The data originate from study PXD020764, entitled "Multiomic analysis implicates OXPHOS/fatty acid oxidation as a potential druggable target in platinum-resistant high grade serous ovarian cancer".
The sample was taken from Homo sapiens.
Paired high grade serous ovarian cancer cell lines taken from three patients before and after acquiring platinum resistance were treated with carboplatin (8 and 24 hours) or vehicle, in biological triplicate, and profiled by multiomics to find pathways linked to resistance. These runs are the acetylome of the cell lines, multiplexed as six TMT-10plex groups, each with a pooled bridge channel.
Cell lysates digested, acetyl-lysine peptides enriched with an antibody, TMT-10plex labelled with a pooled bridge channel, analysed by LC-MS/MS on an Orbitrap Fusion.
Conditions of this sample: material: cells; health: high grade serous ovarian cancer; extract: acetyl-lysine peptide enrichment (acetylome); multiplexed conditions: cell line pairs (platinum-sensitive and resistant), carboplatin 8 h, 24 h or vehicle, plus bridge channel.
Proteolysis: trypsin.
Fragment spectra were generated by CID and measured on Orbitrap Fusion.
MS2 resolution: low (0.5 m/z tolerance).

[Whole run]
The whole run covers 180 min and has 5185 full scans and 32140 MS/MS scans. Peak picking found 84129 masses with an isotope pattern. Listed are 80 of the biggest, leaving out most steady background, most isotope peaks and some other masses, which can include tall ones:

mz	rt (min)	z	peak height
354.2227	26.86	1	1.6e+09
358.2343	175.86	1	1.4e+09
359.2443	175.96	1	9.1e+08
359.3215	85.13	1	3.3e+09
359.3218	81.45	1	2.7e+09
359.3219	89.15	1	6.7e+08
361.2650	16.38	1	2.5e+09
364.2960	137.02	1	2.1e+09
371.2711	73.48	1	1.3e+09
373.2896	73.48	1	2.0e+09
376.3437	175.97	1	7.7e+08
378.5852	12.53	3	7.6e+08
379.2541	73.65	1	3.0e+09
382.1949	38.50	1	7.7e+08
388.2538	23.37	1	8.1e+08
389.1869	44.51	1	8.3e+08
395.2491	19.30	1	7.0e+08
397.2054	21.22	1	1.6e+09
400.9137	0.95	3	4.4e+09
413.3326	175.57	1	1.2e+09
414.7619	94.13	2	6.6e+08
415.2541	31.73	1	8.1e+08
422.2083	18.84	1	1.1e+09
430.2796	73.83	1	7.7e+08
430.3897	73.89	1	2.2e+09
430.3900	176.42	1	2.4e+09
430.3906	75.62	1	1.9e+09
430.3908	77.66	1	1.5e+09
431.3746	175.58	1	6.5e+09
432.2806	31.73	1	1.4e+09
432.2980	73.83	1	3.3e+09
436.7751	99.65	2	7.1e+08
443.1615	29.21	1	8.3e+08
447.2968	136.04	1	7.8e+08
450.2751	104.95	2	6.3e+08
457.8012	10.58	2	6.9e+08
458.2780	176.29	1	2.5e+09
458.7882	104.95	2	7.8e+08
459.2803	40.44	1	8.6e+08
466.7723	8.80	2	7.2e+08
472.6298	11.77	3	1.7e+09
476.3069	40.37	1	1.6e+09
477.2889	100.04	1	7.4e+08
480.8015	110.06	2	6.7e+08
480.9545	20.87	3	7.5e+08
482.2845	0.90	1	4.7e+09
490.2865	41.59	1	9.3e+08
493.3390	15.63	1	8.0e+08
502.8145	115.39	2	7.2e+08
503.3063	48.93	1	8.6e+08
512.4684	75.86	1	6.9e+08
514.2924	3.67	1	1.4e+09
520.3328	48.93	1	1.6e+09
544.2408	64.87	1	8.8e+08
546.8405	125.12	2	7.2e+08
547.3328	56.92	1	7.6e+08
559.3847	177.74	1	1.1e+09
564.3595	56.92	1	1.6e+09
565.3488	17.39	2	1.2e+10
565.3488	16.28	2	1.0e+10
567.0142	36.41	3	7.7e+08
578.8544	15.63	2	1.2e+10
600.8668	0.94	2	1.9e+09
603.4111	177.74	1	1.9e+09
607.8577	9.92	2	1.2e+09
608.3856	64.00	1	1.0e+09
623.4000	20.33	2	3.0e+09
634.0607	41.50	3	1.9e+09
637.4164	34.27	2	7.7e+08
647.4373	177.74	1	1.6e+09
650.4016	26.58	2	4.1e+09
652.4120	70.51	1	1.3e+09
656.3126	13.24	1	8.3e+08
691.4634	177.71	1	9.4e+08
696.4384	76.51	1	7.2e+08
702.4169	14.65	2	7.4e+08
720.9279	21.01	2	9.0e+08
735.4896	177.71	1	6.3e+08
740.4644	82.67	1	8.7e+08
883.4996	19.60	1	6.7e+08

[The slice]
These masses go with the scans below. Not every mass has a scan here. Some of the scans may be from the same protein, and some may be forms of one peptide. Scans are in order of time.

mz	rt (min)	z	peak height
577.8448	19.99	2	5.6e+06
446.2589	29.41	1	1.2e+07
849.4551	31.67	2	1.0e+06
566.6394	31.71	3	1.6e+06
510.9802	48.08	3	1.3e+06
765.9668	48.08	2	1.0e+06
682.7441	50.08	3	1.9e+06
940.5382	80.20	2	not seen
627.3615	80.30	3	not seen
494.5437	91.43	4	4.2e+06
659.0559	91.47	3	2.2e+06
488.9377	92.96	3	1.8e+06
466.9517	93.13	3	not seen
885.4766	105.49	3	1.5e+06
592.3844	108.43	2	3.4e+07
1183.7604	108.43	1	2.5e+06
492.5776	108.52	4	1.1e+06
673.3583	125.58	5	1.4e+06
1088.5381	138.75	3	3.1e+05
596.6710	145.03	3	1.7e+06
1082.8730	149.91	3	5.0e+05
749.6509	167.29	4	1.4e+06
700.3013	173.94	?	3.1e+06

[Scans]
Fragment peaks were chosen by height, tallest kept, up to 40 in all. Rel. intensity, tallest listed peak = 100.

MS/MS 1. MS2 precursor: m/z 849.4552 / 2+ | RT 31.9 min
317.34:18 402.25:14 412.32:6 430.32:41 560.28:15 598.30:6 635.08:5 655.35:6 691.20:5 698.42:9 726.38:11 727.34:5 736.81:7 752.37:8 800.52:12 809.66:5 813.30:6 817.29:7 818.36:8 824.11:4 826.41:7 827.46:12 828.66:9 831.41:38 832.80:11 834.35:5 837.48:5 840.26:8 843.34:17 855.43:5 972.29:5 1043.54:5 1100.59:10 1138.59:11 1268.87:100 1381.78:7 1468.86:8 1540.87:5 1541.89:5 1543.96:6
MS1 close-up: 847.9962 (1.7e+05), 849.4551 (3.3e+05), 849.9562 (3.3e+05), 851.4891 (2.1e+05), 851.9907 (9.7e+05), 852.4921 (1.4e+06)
Fragment matches: 560.28 y_5, 843.34 y_8 +PGE, 972.29 y_9 +E, 1043.54 y_10 +A, 1100.59 y_11 +G, 1268.87 y_13 +PA, 635.08 y_13(2+), 1381.78 y_14 +I, 317.34 b_1 +(tmt)-S, 430.32 b_2 +I, 598.30 b_4 +PA, 655.35 b_5 +G, 726.38 b_6 +A, 855.43 b_7 +E, 1138.59 b_10 +PGE, 826.41 y_8-NH3, 412.32 b_2-H2O, 837.48 b_7-H2O, 402.25 a_2, 698.42 a_6, 827.46 a_7, 727.34 b_6 13C
Best candidate: (tmt)-SIPAGAEPGEK(ac)GSAR
ID confidence: 0.99
Protein: Jupiter microtubule associated homolog 2 (JPT2, Q9H910)

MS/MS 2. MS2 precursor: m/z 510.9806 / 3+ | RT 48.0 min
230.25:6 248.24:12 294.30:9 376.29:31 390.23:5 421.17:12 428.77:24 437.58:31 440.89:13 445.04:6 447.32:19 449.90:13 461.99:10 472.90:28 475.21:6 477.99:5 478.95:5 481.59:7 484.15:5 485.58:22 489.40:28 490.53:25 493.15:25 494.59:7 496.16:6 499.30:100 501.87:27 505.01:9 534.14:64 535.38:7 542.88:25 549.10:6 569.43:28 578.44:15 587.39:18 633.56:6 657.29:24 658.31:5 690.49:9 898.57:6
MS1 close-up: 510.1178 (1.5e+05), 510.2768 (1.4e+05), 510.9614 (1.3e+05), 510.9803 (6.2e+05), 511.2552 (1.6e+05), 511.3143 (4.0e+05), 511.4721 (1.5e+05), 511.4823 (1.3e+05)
Fragment matches: 376.29 y_1 +K(tmt), 447.32 y_2 +A, 633.56 y_4 +VS, 690.49 y_5 +G, 437.58 y_7(2+) +PS, 494.59 y_8(2+) +L, 657.29 b_4, 421.17 b_6(2+) +PS, 898.57 b_7 +G, 449.90 b_7(2+), 499.30 b_8(2+) +V, 542.88 b_9(2+) +S, 578.44 b_10(2+) +A, 428.77 y_7-H2O(2+), 440.89 b_7-H2O(2+), 569.43 b_10-H2O(2+), 505.01 p-H2O(3+), 658.31 b_4 13C
Best candidate: (tmt)-SGK(ac)LPSGVSAK(tmt)
ID confidence: 0.99
Protein: RRP12-like protein (RRP12, Q5JTH9)

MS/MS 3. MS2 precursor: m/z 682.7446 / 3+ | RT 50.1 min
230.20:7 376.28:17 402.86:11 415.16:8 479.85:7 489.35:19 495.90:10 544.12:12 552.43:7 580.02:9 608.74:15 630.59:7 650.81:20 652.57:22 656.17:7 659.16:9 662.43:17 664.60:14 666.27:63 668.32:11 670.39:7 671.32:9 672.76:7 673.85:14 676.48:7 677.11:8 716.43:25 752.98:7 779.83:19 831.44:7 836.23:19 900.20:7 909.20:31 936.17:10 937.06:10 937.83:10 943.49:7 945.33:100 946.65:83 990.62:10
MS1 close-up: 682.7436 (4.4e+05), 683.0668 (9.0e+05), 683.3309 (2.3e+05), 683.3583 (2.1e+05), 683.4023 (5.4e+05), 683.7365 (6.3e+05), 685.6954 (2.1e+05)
Fragment matches: 376.28 y_1 +K(tmt), 402.86 y_3(2+) +AK(tmt), 990.62 y_5 +GE, 495.90 y_5(2+), 552.43 y_6(2+) +L, 659.16 y_8(2+) +NV, 752.98 y_10(2+) +ST, 943.49 b_7, 836.23 b_12(2+), 716.43 y_2-NH3
Best candidate: (tmt)-PSQSTNVLGEAK(tmt)K(tmt)
ID confidence: 0.99
Protein: Immunoglobulin G-binding protein A (spa, P38507, Staphylococcus aureus), a common contaminant

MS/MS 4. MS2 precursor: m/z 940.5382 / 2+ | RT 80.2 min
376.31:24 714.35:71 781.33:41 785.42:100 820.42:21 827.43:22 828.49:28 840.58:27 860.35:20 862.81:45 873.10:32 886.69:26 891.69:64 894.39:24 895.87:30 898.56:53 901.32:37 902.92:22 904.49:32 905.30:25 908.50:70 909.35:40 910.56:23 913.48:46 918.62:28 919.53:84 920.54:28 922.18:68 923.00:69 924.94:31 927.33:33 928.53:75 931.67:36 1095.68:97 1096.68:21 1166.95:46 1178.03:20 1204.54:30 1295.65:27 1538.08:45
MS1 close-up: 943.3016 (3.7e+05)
Fragment matches: 927.33 y_8, 1095.68 y_10 +PA, 1166.95 y_11 +A, 1295.65 y_12 +E, 1538.08 y_14 +IE, 714.35 b_4, 785.42 b_5 +A, 931.67 p-H2O(2+), 1096.68 y_10 13C
Best candidate: (tmt)-IIEEAPAPGIK(ac)SEVR
ID confidence: 0.90
Protein: Methylcrotonoyl-CoA carboxylase subunit alpha, mitochondrial (MCCC1, Q96RQ3)

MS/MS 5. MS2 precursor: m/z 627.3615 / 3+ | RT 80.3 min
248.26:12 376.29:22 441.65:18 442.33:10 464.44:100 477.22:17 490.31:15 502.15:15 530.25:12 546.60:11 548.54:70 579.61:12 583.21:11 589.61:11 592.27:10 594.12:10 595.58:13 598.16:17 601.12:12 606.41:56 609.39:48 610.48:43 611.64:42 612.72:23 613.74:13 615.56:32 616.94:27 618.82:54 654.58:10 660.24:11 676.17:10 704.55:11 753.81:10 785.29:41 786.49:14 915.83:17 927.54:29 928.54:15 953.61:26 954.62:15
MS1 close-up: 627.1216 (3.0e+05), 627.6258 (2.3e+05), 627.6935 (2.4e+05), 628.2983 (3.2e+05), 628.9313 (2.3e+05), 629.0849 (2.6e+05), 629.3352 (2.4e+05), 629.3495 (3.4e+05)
Fragment matches: 490.31 y_4, 660.24 y_5 +K(ac), 927.54 y_8 +PGI, 464.44 y_8(2+), 548.54 y_10(2+) +PA, 785.29 b_5, 953.61 b_7 +PA, 477.22 b_7(2+), 928.54 y_8 13C, 954.62 b_7 13C
Best candidate: (tmt)-IIEEAPAPGIK(ac)SEVR
ID confidence: 0.90
Protein: Methylcrotonoyl-CoA carboxylase subunit alpha, mitochondrial (MCCC1, Q96RQ3)

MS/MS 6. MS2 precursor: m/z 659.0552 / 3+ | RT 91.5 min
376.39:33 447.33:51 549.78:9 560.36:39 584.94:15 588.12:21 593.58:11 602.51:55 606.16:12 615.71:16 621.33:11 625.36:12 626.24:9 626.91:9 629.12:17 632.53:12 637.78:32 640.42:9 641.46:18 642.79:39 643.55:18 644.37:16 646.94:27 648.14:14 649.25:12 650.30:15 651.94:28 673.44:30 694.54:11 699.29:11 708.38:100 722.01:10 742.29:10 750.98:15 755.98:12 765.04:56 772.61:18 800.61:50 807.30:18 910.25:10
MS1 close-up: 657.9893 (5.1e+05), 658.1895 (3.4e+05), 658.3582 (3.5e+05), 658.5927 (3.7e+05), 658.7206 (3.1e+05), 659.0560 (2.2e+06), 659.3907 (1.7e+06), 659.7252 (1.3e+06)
Fragment matches: 376.39 y_1 +K(tmt), 447.33 y_2 +A, 560.36 y_3 +I, 673.44 y_4 +I, 772.61 y_5 +V, 584.94 y_8(2+) +PWI, 807.30 b_5, 602.51 b_8(2+) +PWI, 651.94 b_9(2+) +V, 708.38 b_10(2+) +I, 765.04 b_11(2+) +I, 800.61 b_12(2+) +A, 642.79 b_9-H2O(2+)
Best candidate: (tmt)-DHSHTPWIVIIAK(tmt)
ID confidence: 0.99
Protein: NEDD8-activating enzyme E1 regulatory subunit (NAE1, Q13564)

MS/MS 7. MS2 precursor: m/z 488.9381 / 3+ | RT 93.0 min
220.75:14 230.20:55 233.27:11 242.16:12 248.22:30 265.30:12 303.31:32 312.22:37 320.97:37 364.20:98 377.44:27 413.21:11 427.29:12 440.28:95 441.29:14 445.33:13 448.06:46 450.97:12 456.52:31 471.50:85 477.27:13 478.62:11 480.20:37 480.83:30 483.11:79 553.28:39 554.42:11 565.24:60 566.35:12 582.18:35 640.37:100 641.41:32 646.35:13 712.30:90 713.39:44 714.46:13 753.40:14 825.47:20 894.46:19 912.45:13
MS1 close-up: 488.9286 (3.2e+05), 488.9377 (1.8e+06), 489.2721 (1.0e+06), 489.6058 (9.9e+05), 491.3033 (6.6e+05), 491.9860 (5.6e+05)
Fragment matches: 303.31 y_2 +QR, 440.28 y_3 +H, 220.75 y_3(2+), 553.28 y_4 +L, 640.37 y_5 +S, 320.97 y_5(2+), 753.40 y_6 +L, 377.44 y_6(2+), 450.97 y_7(2+) +F, 565.24 b_3 +(tmt)-MGF, 712.30 b_4 +F, 825.47 b_5 +L, 413.21 b_5(2+), 912.45 b_6 +S, 582.18 b_8(2+) +LH, 894.46 b_6-H2O, 483.11 p-H2O(3+), 441.29 y_3 13C, 554.42 y_4 13C, 566.35 b_3 13C, 641.41 y_5 13C, 713.39 b_4 13C
Best candidate: (tmt)-MGFFLSLHQR
ID confidence: 0.99
Protein: Protein AAR2 homolog (AAR2, Q9Y312)

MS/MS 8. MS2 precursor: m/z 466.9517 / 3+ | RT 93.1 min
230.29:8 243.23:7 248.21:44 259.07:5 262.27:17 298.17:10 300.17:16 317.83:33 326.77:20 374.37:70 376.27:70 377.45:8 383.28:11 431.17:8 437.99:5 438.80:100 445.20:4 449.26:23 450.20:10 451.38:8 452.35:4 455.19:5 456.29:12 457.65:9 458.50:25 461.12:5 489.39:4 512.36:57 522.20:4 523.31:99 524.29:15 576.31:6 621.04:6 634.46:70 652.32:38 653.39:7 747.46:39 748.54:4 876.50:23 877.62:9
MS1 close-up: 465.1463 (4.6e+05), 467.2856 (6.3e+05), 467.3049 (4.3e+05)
Fragment matches: 376.27 y_1 +K(tmt), 523.31 y_2 +F, 262.27 y_2(2+), 652.32 y_3 +E, 326.77 y_3(2+), 383.28 y_4(2+) +I, 634.46 b_4, 317.83 b_4(2+), 747.46 b_5 +I, 374.37 b_5(2+), 876.50 b_6 +E, 438.80 b_6(2+), 512.36 b_7(2+) +F, 461.12 p-H2O(3+), 377.45 y_1 13C, 524.29 y_2 13C, 653.39 y_3 13C, 748.54 b_5 13C, 877.62 b_6 13C
Best candidate: (tmt)-GIAYIEFK(tmt)
ID confidence: 0.80
Protein: Nucleolin (NCL, P19338), if the peptide is right

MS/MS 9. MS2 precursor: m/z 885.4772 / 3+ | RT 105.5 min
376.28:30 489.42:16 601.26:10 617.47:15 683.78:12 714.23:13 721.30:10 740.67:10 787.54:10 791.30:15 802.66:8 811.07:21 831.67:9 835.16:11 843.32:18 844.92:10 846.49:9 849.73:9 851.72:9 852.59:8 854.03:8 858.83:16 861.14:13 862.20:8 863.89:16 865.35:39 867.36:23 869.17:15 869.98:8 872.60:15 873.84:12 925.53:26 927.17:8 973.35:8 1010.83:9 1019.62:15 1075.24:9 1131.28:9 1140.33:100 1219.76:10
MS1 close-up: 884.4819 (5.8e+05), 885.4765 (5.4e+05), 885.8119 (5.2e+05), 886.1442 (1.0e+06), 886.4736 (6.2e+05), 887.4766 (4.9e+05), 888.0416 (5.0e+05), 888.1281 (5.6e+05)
Fragment matches: 376.28 y_1 +K(tmt), 489.42 y_2 +I, 617.47 y_3 +Q, 787.54 y_4 +K(ac), 858.83 y_5 +A, 721.30 b_5, 1219.76 b_10, 740.67 b_12(2+) +FL, 791.30 b_13(2+) +T, 1140.33 b_19(2+), 925.53 b_16-H2O(2+), 1131.28 b_19-H2O(2+), 683.78 b_11(2+) or y_16(3+), 1019.62 b_8 or b_17(2+)
Best candidate: (tmt)-MSASDPNSSIFLTDTAK(ac)QIK(tmt)
ID confidence: 0.90
Protein: Tryptophan--tRNA ligase, cytoplasmic (WARS1, P23381)

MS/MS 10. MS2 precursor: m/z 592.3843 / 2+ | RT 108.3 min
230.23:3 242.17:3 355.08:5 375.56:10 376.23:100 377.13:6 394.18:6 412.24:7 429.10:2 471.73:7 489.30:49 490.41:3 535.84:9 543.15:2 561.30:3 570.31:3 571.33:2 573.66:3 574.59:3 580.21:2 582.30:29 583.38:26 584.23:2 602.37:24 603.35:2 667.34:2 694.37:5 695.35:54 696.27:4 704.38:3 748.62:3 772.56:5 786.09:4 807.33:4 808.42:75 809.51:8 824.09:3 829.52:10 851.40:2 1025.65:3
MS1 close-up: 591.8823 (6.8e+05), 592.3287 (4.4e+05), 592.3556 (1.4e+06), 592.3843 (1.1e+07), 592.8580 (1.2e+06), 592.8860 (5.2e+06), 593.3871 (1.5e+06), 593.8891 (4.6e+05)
Fragment matches: 376.23 y_1 +K(tmt), 489.30 y_2 +L, 602.37 y_3 +L, 772.56 y_4 +K(ac), 829.52 y_5 +G, 535.84 y_7(2+) +QL, 242.17 b_2 +(ac)-AQ, 355.08 b_3 +L, 412.24 b_4 +G, 582.30 b_5 +K(ac), 695.35 b_6 +L, 808.42 b_7 +L, 394.18 b_4-H2O, 667.34 a_6, 377.13 y_1 13C, 490.41 y_2 13C, 603.35 y_3 13C, 696.27 b_6 13C, 809.51 b_7 13C
Best candidate: (ac)-AQLGK(ac)LLK(tmt)
ID confidence: 0.99
Protein: NEDD8-activating enzyme E1 regulatory subunit (NAE1, Q13564)

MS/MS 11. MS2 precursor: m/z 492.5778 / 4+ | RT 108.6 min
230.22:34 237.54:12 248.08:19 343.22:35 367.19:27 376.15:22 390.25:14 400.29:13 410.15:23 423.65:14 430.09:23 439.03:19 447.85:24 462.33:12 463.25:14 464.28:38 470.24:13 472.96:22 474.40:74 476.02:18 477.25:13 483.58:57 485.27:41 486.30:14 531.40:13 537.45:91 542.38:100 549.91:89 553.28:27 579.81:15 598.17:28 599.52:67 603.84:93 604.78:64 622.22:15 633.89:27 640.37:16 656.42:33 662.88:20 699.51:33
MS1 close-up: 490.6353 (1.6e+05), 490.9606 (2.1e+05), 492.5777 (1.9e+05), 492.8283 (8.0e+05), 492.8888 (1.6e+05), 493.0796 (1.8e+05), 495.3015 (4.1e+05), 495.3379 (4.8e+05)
Fragment matches: 376.15 y_1 +K(tmt), 463.25 y_2 +S, 542.38 y_12(3+), 343.22 b_1 +(tmt)-I, 553.28 b_3 +PI, 640.37 b_4 +S, 483.58 b_7(2+) +LVL, 474.40 b_7-H2O(2+)
Best candidate: (tmt)-IPISLVLRLRNSK(tmt)
ID confidence: 0.60
Protein: Serine/threonine-protein kinase OSR1 (OXSR1, O95747), if the peptide is right

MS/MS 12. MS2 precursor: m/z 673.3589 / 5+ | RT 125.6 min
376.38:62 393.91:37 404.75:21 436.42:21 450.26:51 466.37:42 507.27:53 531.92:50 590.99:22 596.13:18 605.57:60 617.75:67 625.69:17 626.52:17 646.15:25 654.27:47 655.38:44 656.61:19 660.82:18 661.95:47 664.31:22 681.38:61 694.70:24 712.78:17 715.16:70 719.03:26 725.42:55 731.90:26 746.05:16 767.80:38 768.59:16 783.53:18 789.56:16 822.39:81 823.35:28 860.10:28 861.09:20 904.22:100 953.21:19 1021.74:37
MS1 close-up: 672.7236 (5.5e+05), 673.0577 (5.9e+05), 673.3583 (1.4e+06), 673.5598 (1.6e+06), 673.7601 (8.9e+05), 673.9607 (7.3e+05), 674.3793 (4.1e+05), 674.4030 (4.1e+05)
Fragment matches: 376.38 y_1 +K(tmt), 507.27 y_2 +M, 654.27 y_3 +F, 783.53 y_4 +E, 789.56 y_11(2+), 681.38 y_16(3+), 719.03 y_17(3+) +I, 767.80 y_18(3+) +F, 822.39 y_19(3+) +Y, 860.10 y_20(3+) +L, 466.37 b_2 +(tmt)-VH, 626.52 b_3 +C(cam), 393.91 b_4(2+) +C(cam), 450.26 b_5(2+) +L, 531.92 b_6(2+) +Y, 605.57 b_7(2+) +F, 661.95 b_8(2+) +I, 596.13 b_13(3+), 953.21 b_22(3+), 746.05 b_10(2+) or y_10(2+)
Best candidate: (tmt)-VHC(cam)C(cam)LYFIPATGHSLRPLDIEFMK(tmt)
ID confidence: 0.99
Protein: Septin-9 (SEPTIN9, Q9UHD8)

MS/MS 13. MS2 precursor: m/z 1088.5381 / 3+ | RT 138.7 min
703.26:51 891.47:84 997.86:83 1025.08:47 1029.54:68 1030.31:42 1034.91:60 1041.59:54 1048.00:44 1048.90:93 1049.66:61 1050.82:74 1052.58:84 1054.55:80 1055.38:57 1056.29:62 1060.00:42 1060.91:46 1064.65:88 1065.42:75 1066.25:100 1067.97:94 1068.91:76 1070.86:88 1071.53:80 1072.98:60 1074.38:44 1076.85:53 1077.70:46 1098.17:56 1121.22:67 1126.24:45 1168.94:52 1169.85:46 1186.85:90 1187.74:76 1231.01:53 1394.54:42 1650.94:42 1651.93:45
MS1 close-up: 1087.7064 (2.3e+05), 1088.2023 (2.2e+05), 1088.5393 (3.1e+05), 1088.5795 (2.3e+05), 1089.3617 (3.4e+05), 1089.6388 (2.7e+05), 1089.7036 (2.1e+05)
Fragment matches: 891.47 y_6, 1054.55 y_7 +Y, 1060.91 y_17(2+), 1650.94 b_11, 997.86 b_15(2+), 1048.00 b_16(2+) +T, 1186.85 b_18(2+) +NY, 1055.38 y_7 13C, 1651.93 b_11 13C
Best candidate: (tmt)-EEILENWNM(ox)FVGSQATNYGEDLTK(tmt) as its M+1 isotope
ID confidence: 0.50
Protein: Reticulocalbin-1 (RCN1, Q15293), if the peptide is right

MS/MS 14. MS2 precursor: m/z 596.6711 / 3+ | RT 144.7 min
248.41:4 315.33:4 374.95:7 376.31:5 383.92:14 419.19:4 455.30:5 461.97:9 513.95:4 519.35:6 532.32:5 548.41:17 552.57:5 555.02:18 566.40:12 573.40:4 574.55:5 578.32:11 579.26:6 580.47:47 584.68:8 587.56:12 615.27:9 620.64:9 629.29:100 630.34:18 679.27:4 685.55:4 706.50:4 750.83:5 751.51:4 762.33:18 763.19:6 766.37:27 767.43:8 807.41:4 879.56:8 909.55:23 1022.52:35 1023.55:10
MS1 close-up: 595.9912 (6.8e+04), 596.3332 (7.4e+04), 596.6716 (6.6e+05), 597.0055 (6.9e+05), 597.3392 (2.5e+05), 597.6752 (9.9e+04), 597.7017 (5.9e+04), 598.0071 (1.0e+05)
Fragment matches: 419.19 y_3 +MIR, 532.32 y_4 +L, 629.29 y_5 +P, 315.33 y_5(2+), 766.37 y_6 +H, 383.92 y_6(2+), 879.56 y_7 +I, 513.95 y_8(2+) +F, 587.56 y_9(2+) +F, 615.27 b_3 +(tmt)-WAQ, 762.33 b_4 +F, 909.55 b_5 +F, 1022.52 b_6 +I, 580.47 b_7(2+) +H, 685.55 b_9(2+) +PL, 750.83 b_10(2+) +M, 807.41 b_11(2+) +I, 630.34 y_5 13C, 763.19 b_4 13C, 767.43 y_6 13C, 1023.55 b_6 13C
Best candidate: (tmt)-WAQFFIHPLMIR
ID confidence: 0.99
Protein: Nardilysin (NRDC, O43847)

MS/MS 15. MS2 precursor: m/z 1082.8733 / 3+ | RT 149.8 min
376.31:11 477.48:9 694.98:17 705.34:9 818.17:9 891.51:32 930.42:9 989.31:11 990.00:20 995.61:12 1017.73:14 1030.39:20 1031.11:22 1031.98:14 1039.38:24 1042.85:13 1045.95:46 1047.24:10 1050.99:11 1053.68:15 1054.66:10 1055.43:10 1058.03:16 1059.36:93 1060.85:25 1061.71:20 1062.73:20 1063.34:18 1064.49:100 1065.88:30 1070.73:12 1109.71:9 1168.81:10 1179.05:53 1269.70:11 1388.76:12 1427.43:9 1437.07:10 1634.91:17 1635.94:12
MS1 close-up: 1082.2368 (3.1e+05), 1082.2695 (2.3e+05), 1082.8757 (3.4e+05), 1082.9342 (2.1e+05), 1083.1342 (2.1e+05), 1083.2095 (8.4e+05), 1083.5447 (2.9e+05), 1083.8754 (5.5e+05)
Fragment matches: 376.31 y_1 +K(tmt), 477.48 y_2 +T, 705.34 y_4 +DL, 891.51 y_6 +GE, 1168.81 y_8 +NY, 1269.70 y_9 +T, 930.42 y_15(2+), 995.61 y_16(2+) +M, 1388.76 b_9, 694.98 b_9(2+), 1634.91 b_11 +FV, 818.17 b_11(2+), 1179.05 b_18(2+), 1031.11 b_16-H2O(2+), 1427.43 b_23-H2O(2+), 1635.94 b_11 13C
Best candidate: (tmt)-EEILENWNMFVGSQATNYGEDLTK(tmt)
ID confidence: 0.90
Protein: Reticulocalbin-1 (RCN1, Q15293)

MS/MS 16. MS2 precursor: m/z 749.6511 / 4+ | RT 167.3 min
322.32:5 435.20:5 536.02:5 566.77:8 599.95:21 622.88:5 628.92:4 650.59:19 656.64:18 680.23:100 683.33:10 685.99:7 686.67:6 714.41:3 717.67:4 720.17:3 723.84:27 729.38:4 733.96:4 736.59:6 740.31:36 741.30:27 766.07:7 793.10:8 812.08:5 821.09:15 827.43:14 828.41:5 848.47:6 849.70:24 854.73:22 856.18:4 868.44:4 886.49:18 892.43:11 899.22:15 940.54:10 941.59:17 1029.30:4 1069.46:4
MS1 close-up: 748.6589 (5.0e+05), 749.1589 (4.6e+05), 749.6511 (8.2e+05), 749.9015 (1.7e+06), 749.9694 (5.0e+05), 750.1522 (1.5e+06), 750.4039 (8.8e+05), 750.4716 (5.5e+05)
Fragment matches: 435.20 y_3 +IFR, 683.33 y_5 +FT, 740.31 y_6 +G, 827.43 y_7 +S, 940.54 y_8 +L, 793.10 b_11(2+), 849.70 b_12(2+) +L, 899.22 b_13(2+) +V, 599.95 b_13(3+), 723.84 b_17(3+), 821.09 b_20(3+) +SGF, 854.73 b_21(3+) +T, 892.43 b_22(3+) +I, 680.23 b_16-H2O(3+), 828.41 y_7 13C
Best candidate: (tmt)-ELHWHPQC(cam)PGLLVSTALSGFTIFR
ID confidence: 0.99
Protein: Glutamate-rich WD repeat-containing protein 1 (GRWD1, Q9BQ67)

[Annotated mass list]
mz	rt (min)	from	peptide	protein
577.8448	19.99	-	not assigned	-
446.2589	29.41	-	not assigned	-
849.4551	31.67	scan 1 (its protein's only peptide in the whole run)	(tmt)-SIPAGAEPGEK(ac)GSAR	JPT2 (rests on one peptide)
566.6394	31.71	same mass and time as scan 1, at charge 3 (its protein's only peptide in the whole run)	(tmt)-SIPAGAEPGEK(ac)GSAR	JPT2 (rests on one peptide)
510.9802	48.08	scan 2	(tmt)-SGK(ac)LPSGVSAK(tmt)	RRP12
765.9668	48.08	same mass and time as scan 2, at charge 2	(tmt)-SGK(ac)LPSGVSAK(tmt)	RRP12
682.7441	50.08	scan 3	(tmt)-PSQSTNVLGEAK(tmt)K(tmt)	spa of Staphylococcus aureus, a contaminant
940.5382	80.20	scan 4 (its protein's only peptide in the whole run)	(tmt)-IIEEAPAPGIK(ac)SEVR	MCCC1 (rests on one peptide)
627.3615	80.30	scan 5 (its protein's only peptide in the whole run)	(tmt)-IIEEAPAPGIK(ac)SEVR	MCCC1 (rests on one peptide)
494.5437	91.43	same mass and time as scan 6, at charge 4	(tmt)-DHSHTPWIVIIAK(tmt)	NAE1
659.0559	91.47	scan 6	(tmt)-DHSHTPWIVIIAK(tmt)	NAE1
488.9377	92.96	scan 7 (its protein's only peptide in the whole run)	(tmt)-MGFFLSLHQR	AAR2 (rests on one peptide)
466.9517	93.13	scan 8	(tmt)-GIAYIEFK(tmt) (uncertain)	NCL, if the peptide is right
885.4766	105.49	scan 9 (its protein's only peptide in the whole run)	(tmt)-MSASDPNSSIFLTDTAK(ac)QIK(tmt)	WARS1 (rests on one peptide)
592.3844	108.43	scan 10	(ac)-AQLGK(ac)LLK(tmt)	NAE1
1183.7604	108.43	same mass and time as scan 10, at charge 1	(ac)-AQLGK(ac)LLK(tmt)	NAE1
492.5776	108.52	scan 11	(tmt)-IPISLVLRLRNSK(tmt) (uncertain)	OXSR1, if the peptide is right
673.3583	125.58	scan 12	(tmt)-VHC(cam)C(cam)LYFIPATGHSLRPLDIEFMK(tmt)	SEPTIN9
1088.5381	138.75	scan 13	(tmt)-EEILENWNM(ox)FVGSQATNYGEDLTK(tmt) as its M+1 isotope (uncertain)	RCN1, if the peptide is right
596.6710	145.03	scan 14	(tmt)-WAQFFIHPLMIR	NRDC
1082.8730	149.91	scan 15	(tmt)-EEILENWNMFVGSQATNYGEDLTK(tmt)	RCN1
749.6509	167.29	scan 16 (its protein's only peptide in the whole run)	(tmt)-ELHWHPQC(cam)PGLLVSTALSGFTIFR	GRWD1 (rests on one peptide)
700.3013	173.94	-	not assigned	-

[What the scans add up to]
- Scans 6 and 10: 2 peptides of NEDD8-activating enzyme E1 regulatory subunit (NAE1, Q13564). These scans cover residues 2-9 and 208-220 of its 534 residues.